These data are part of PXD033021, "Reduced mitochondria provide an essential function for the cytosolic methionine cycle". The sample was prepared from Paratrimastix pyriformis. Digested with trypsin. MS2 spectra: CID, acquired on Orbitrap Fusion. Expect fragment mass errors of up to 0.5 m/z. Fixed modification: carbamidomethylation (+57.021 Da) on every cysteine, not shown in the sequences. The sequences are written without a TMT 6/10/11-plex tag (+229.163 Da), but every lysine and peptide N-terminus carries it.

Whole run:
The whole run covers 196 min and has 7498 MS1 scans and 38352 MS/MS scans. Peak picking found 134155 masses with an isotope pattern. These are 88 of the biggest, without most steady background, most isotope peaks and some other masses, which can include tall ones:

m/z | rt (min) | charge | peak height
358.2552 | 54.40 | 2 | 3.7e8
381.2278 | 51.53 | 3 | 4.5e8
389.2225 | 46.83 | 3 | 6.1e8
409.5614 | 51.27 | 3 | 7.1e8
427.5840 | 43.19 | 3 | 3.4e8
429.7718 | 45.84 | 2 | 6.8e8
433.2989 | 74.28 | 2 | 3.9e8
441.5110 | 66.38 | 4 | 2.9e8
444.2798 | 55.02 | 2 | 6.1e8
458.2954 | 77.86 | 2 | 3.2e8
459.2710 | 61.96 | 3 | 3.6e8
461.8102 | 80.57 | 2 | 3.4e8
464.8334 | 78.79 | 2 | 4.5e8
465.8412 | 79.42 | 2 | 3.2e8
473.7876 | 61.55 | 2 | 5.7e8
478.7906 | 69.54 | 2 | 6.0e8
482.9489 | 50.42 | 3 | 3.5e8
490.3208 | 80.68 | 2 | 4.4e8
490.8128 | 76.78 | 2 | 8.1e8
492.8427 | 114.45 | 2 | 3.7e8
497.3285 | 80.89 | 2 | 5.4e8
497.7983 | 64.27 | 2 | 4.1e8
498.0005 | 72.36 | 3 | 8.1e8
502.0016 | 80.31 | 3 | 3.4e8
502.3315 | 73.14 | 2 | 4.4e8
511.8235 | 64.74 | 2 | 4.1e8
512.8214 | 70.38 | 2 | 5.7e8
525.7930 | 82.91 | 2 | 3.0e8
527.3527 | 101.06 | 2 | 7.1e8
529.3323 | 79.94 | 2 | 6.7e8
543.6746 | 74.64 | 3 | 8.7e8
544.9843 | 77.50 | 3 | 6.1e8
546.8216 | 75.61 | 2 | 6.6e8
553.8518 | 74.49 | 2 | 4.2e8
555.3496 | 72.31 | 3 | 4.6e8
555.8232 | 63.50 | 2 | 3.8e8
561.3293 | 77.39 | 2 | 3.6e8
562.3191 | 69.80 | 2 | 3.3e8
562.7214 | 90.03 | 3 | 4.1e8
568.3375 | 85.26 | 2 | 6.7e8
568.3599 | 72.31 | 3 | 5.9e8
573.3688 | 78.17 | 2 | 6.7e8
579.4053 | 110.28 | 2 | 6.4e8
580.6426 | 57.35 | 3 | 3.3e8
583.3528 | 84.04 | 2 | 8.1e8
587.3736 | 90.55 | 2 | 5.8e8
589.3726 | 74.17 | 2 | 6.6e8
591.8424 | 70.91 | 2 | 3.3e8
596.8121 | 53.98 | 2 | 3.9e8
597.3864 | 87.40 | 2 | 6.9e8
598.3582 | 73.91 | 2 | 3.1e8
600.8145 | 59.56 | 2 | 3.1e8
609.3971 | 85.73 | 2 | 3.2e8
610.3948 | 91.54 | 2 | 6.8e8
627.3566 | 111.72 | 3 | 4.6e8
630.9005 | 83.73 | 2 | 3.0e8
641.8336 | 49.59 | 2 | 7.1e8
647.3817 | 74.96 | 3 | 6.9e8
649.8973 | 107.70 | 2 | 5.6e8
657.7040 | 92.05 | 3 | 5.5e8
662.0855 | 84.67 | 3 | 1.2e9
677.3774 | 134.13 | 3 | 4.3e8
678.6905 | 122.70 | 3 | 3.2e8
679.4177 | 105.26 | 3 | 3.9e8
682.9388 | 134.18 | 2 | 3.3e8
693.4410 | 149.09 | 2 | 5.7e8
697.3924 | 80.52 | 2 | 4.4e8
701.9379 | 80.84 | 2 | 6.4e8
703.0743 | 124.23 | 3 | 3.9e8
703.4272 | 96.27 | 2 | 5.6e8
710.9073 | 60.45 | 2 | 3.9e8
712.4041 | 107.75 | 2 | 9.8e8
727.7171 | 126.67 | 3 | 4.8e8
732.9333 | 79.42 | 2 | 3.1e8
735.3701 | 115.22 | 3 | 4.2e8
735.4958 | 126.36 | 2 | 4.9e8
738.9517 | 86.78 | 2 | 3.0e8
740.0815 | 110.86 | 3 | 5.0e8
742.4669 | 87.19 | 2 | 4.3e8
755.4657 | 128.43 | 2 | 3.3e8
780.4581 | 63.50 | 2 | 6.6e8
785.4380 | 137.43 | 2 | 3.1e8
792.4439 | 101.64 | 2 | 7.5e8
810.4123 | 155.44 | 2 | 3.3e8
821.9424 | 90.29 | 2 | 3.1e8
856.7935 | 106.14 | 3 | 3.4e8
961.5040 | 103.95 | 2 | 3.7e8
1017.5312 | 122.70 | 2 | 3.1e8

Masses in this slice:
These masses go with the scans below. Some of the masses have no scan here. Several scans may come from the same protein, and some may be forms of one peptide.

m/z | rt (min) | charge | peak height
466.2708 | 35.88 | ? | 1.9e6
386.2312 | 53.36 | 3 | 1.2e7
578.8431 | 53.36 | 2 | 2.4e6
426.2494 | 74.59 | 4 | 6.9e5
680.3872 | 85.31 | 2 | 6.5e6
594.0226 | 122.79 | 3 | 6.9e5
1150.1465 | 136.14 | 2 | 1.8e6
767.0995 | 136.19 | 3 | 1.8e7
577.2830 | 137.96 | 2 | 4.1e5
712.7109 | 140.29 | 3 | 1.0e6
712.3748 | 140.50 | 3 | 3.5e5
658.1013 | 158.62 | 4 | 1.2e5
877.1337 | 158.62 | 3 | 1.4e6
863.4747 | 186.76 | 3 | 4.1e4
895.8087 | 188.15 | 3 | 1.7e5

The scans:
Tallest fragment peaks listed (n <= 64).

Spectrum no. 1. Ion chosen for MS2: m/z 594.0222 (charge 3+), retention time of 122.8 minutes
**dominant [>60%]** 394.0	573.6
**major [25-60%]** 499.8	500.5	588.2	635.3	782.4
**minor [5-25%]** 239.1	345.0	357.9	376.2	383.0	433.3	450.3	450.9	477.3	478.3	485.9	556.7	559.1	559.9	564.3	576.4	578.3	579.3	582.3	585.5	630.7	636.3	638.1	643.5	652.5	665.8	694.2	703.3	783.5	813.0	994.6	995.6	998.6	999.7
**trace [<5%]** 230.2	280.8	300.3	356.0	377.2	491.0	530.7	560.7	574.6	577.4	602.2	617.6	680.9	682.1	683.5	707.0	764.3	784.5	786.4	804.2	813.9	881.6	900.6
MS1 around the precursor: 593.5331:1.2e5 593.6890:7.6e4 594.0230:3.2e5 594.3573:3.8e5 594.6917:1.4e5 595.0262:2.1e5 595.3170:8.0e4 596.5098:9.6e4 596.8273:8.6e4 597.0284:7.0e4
Top candidate: RWVDLVFGTTK (prob. 99%)
From: Highly reducing polyketide synthase sdnO (PAPYR_8743, A0ABQ8UFG9)
Interpreted peaks:
y2 2+ 239.1
y1 376.2
y1 isotope 377.2
b4 2+ 394.0
b5 2+ 450.3
y2 477.3
y2 isotope 478.3
b6 2+ 499.8
b7-H2O 2+ 564.3
b7 2+ 573.6
y3 578.3
y3 isotope 579.3
parent-H2O 3+ 588.2
y4 635.3
y4 isotope 636.3
b9 2+ 652.5
b10 2+ 703.3
y5 782.4
y5 isotope 783.5
b4 786.4
y7 994.6
b6 998.6
b6 isotope 999.7

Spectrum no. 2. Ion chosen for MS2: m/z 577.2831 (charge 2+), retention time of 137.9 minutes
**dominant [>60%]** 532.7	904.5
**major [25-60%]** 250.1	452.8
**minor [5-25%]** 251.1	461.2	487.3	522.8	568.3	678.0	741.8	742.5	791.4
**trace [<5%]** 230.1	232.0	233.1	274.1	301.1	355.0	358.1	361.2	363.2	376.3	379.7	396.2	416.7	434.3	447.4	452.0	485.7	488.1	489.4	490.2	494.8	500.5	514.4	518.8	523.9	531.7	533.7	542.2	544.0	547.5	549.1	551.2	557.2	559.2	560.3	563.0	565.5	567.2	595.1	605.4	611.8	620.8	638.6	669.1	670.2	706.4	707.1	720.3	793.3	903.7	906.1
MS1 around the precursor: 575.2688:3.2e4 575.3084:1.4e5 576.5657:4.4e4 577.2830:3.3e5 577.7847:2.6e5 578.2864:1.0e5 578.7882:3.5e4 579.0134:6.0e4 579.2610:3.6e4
Top candidate: MPFDALCA (prob. 99%)
From: Highly reducing polyketide synthase sdnO (PAPYR_8743, A0ABQ8UFG9)
Interpreted peaks:
y2-H2O 232.0
y2 250.1
b1 361.2
y3 363.2
parent-H2O 2+ 568.3
b3 605.4
b4 720.3
b5 791.4
y7 793.3
b6 904.5

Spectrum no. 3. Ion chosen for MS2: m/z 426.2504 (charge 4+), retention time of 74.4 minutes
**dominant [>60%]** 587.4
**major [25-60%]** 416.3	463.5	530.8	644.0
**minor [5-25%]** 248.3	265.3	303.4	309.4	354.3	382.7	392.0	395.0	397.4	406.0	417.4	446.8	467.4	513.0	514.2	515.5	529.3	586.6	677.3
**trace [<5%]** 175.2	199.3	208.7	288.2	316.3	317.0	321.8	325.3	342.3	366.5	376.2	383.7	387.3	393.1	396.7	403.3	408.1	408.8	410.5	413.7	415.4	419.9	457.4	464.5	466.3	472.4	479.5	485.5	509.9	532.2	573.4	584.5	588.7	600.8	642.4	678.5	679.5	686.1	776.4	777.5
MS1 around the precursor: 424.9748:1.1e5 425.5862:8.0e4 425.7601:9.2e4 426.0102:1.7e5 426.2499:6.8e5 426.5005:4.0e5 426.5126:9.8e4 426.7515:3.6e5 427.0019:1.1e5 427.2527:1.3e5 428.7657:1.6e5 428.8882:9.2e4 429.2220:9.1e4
Top candidate: SHMAHVPALLLQR (prob. 99%)
From: Highly reducing polyketide synthase sdnO (PAPYR_8743, A0ABQ8UFG9)
Interpreted peaks:
y1 175.2
y4 2+ 265.3
y2 303.4
b8 3+ 354.3
b9 3+ 392.0
y7 2+ 406.0
y3 416.3
b6 2+ 446.8
y4 529.3
b8 2+ 530.8
b9 2+ 587.4
y5 642.4
b10 2+ 644.0

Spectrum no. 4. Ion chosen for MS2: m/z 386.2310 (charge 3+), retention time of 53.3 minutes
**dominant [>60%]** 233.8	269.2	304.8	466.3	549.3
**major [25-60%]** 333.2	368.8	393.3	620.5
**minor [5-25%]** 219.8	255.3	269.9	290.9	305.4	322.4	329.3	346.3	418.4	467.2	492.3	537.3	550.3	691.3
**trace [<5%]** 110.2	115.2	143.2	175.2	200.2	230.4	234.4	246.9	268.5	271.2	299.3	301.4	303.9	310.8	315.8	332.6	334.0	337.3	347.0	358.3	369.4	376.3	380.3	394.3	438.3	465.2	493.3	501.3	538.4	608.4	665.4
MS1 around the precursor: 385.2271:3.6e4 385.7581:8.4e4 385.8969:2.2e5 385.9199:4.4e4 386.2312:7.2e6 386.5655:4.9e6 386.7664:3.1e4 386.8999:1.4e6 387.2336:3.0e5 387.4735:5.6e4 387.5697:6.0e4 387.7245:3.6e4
Top candidate: VHAAGVAFR (prob. 99%)
From: Highly reducing polyketide synthase sdnO (PAPYR_8743, A0ABQ8UFG9)
Interpreted peaks:
y1 175.2
b2 2+ 233.8
y4 2+ 246.9
b3 2+ 269.2
a1 301.4
b4 2+ 304.8
y6 2+ 310.8
y2 322.4
b1 329.3
b5 2+ 333.2
y7 2+ 346.3
y3 393.3
y3 isotope 394.3
b7 2+ 418.4
a2 438.3
b2 466.3
b2 isotope 467.2
y4 492.3
y4 isotope 493.3
b3 537.3
b3 isotope 538.4
y5 549.3
y5 isotope 550.3
y6 620.5
b5 665.4
y7 691.3

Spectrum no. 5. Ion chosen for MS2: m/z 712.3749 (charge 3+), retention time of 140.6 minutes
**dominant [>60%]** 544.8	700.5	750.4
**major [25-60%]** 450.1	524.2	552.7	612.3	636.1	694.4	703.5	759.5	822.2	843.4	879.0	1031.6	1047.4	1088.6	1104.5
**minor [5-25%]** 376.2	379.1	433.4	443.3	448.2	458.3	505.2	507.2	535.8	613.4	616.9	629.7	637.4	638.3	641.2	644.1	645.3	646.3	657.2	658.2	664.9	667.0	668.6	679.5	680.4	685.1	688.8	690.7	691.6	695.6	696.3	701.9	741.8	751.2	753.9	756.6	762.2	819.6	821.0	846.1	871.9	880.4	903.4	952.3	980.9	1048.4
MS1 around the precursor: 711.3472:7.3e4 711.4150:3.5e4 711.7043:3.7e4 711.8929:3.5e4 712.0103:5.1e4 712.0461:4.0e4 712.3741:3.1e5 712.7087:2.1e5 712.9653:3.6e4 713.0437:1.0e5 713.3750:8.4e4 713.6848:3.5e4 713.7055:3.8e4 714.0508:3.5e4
Top candidate: VALVFSGQGPQWWAM[Oxidation]GR (prob. 99%)
From: Highly reducing polyketide synthase sdnO (PAPYR_8743, A0ABQ8UFG9)
Interpreted peaks:
y3 379.1
y4 450.1
y8 2+ 524.2
b9 2+ 544.8
y9 2+ 552.7
b4 612.3
b4 isotope 613.4
y10 2+ 616.9
y5 636.1
y11 2+ 645.3
y12 2+ 688.8
b12 2+ 750.4
b5 759.5
y6 822.2
b13 2+ 843.4
b14 2+ 879.0
b7 903.4
b16 2+ 980.9
b8 1031.6
y8 1047.4
y8 isotope 1048.4
b9 1088.6
y9 1104.5

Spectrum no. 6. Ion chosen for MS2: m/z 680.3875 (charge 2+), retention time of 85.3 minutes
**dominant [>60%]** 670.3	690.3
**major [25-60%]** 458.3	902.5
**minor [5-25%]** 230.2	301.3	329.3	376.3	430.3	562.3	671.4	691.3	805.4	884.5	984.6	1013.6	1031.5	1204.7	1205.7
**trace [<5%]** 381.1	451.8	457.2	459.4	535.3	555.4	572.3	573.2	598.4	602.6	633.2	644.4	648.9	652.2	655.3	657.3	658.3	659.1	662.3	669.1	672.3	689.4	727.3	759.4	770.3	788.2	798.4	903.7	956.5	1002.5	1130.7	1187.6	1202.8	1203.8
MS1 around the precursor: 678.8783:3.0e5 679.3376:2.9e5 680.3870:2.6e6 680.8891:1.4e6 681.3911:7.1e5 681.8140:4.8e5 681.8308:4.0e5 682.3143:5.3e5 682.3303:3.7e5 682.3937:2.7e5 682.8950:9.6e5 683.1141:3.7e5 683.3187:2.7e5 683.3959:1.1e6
Top candidate: VEPN[Deamidated]GAWK (prob. 99%)
From: Highly reducing polyketide synthase sdnO (PAPYR_8743, A0ABQ8UFG9)
Interpreted peaks:
a1 301.3
b1 329.3
y1 376.3
a2 430.3
y6 2+ 451.8
b2 458.3
b2 isotope 459.4
y2 562.3
y3 633.2
b4 670.3
y4 690.3
y4 isotope 691.3
y5-NH3 788.2
b6 798.4
y5 805.4
y6-H2O 884.5
y6 902.5
b7 984.6
y7-H2O 1013.6
y7 1031.5

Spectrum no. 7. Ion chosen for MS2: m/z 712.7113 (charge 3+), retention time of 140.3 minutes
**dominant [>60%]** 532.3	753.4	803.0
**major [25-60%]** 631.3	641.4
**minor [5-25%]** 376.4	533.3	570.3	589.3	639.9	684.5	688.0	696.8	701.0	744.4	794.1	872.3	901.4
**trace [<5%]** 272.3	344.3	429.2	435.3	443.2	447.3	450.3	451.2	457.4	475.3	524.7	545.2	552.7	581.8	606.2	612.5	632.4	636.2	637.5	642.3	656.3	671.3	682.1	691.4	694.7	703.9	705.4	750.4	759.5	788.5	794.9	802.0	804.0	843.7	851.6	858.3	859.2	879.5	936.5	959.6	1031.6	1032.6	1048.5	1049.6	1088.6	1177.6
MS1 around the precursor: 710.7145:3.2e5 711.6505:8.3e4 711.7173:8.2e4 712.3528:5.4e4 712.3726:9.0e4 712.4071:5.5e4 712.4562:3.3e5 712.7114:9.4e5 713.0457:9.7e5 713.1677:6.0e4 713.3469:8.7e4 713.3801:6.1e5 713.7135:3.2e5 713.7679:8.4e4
Top candidate: not identified

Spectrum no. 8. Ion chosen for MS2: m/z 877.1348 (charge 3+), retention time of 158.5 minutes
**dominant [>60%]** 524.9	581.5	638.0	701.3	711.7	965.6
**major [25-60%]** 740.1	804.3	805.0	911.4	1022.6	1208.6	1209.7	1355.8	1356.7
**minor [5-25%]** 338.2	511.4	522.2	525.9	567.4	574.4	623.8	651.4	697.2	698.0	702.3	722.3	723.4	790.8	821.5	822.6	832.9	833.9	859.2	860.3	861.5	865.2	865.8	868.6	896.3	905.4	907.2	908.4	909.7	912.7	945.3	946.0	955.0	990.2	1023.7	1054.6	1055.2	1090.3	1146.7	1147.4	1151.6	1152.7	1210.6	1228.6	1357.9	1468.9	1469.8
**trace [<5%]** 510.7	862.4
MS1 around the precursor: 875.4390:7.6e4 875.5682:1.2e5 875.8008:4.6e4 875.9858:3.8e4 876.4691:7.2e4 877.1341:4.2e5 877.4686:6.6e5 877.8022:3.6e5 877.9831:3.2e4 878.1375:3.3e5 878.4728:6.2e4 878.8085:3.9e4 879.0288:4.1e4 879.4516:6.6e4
Top candidate: EQVDPIHLLFGEGGSVAEALYR (prob. 99%)
From: Highly reducing polyketide synthase sdnO (PAPYR_8743, A0ABQ8UFG9)
Interpreted peaks:
y2 338.2
y4 522.2
b7 2+ 524.9
y11-H2O 2+ 567.4
b8 2+ 581.5
b9 2+ 638.0
y5 651.4
b4 701.3
b4 isotope 702.3
b10 2+ 711.7
y6 722.3
y6 isotope 723.4
b11 2+ 740.1
b12 2+ or y7-NH3 804.3
y7 821.5
b13 2+ 832.9
y16 2+ 860.3
b15 2+ 905.4
y8 908.4
b6 911.4
b16 2+ 955.0
y9 965.6
b17 2+ 990.2
y10 or y19 2+ 1022.6
b18 2+ 1054.6
b19 2+ 1090.3
b20 2+ 1146.7
y11 1151.6
y11 isotope 1152.7
y12 1208.6
y12 isotope 1209.7
y13 1355.8
y14 1468.9
y14 isotope 1469.8

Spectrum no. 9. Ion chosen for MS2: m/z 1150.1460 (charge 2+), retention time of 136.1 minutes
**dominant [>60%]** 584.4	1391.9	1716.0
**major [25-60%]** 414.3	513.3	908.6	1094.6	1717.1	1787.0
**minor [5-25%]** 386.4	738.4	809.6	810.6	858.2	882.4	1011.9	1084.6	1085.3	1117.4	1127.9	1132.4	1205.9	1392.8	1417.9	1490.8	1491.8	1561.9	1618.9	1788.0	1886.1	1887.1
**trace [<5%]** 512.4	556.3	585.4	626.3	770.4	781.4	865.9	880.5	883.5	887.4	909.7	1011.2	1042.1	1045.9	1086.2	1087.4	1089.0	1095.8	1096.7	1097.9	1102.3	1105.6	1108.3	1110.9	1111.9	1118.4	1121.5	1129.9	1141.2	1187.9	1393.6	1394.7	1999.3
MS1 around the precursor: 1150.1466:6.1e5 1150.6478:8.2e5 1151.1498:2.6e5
Top candidate: AIVAPGAVPSLPDLSYTATAR (prob. 99%)
From: Highly reducing polyketide synthase sdnO (PAPYR_8743, A0ABQ8UFG9)
Interpreted peaks:
a2 386.4
b2 414.3
b3 513.3
b4 584.4
b4 isotope 585.4
b6 738.4
b7 809.6
b7 isotope 810.6
y8 882.4
y8 isotope 883.5
b8 908.6
b8 isotope 909.7
y10 1094.6
y10 isotope 1095.8
parent-H2O 2+ 1141.2
b11-H2O 1187.9
b11 1205.9
y13 1391.9
y13 isotope 1392.8
b13 1417.9
y14 1490.8
y14 isotope 1491.8
y15 1561.9
y16 1618.9
y17 1716.0
y17 isotope 1717.1
y18 1787.0
y18 isotope 1788.0
y19 1886.1
y19 isotope 1887.1
y20 1999.3

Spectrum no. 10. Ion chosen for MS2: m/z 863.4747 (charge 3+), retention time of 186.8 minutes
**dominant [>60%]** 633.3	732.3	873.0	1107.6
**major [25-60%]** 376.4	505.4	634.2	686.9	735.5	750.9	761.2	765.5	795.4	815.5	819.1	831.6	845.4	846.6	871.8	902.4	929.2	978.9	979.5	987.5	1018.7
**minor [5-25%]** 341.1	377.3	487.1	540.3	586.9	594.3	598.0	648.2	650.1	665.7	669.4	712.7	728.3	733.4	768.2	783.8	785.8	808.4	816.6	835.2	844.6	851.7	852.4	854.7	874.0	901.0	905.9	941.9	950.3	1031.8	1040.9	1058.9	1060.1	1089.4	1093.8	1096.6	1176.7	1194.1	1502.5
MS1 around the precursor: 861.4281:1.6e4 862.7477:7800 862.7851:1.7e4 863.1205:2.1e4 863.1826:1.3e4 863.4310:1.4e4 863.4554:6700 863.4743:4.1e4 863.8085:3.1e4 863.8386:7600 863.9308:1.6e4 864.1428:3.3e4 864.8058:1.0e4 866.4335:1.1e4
Top candidate: LLMEVGWEALEDAGLVQEK (prob. 99%)
From: Highly reducing polyketide synthase sdnO (PAPYR_8743, A0ABQ8UFG9)
Interpreted peaks:
y1 376.4
y2 505.4
y3 633.3
y3 isotope 634.2
y10 2+ 665.7
y4 732.3
y4 isotope 733.4
b11 2+ 750.9
b12 2+ 808.4
b5 815.5
b5 isotope 816.6
b13-H2O 2+ 835.2
y5 845.4
y5 isotope 846.6
y6 902.4
b15 2+ 929.2
b16 2+ 978.9

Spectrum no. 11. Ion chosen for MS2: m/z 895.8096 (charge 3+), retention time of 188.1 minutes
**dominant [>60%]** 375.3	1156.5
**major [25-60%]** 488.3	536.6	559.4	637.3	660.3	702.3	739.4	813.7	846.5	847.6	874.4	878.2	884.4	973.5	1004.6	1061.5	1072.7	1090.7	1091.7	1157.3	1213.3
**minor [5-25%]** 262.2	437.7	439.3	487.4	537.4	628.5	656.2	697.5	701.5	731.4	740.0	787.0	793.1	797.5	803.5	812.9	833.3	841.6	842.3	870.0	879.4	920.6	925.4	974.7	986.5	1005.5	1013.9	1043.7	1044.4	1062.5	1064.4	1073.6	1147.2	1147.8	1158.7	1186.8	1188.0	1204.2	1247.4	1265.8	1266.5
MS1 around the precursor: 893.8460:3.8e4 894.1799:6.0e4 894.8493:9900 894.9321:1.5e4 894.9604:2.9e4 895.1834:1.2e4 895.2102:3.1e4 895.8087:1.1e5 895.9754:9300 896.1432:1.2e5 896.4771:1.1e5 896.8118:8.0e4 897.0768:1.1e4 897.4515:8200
Top candidate: TDPLFAVVNSFGFGGTN[Deamidated]ATAILSR (prob. 98%)
From: Highly reducing polyketide synthase sdnO (PAPYR_8743, A0ABQ8UFG9)
Interpreted peaks:
y2 262.2
y3 375.3
y4 488.3
y5 559.4
b4 656.2
y6 660.3
y7 731.4
b12 2+ 739.4
b5 803.5
b13 2+ 812.9
b14 2+ 841.6
y8 846.5
b15 2+ 870.0
b6 874.4
b16 2+ 920.6
b7 973.5
y10-H2O 986.5
y10 1004.6
y10 isotope 1005.5
b18 2+ 1013.9
y11 1061.5
y11 isotope 1062.5
b19 2+ 1064.4
b8 1072.7
b8 isotope 1073.6
b20-H2O 2+ 1090.7
b21-H2O 2+ 1147.2
b21 2+ 1156.5
a9 1158.7
b9 1186.8
y13 1265.8

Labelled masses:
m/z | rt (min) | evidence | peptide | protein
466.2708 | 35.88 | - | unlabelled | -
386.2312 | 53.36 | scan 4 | VHAAGVAFR | Highly reducing polyketide synthase sdnO (A0ABQ8UFG9)
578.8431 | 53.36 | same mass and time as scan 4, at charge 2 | VHAAGVAFR | Highly reducing polyketide synthase sdnO (A0ABQ8UFG9)
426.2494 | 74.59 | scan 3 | SHMAHVPALLLQR | Highly reducing polyketide synthase sdnO (A0ABQ8UFG9)
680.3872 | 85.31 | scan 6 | VEPN[Deamidated]GAWK | Highly reducing polyketide synthase sdnO (A0ABQ8UFG9)
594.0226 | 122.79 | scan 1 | RWVDLVFGTTK | Highly reducing polyketide synthase sdnO (A0ABQ8UFG9)
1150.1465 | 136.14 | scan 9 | AIVAPGAVPSLPDLSYTATAR | Highly reducing polyketide synthase sdnO (A0ABQ8UFG9)
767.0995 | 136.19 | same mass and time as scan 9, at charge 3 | AIVAPGAVPSLPDLSYTATAR | Highly reducing polyketide synthase sdnO (A0ABQ8UFG9)
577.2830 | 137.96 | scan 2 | MPFDALCA | Highly reducing polyketide synthase sdnO (A0ABQ8UFG9)
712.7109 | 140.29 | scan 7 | unlabelled | -
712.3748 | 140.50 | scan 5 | VALVFSGQGPQWWAM[Oxidation]GR | Highly reducing polyketide synthase sdnO (A0ABQ8UFG9)
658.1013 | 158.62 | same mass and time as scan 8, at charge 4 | EQVDPIHLLFGEGGSVAEALYR | Highly reducing polyketide synthase sdnO (A0ABQ8UFG9)
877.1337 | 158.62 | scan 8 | EQVDPIHLLFGEGGSVAEALYR | Highly reducing polyketide synthase sdnO (A0ABQ8UFG9)
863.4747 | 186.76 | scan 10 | LLMEVGWEALEDAGLVQEK | Highly reducing polyketide synthase sdnO (A0ABQ8UFG9)
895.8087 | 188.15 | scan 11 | TDPLFAVVNSFGFGGTN[Deamidated]ATAILSR | Highly reducing polyketide synthase sdnO (A0ABQ8UFG9)

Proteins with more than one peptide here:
- Scans 1, 2, 3, 4, 5, 6, 8, 9, 10 and 11: 10 peptides of Highly reducing polyketide synthase sdnO (PAPYR_8743, A0ABQ8UFG9). These scans cover residues 142-160, 456-479, 524-544, 601-617, 1125-1132, 1431-1438, 1525-1546, 1690-1700, 1791-1803 and 2106-2114 of its 3497 residues.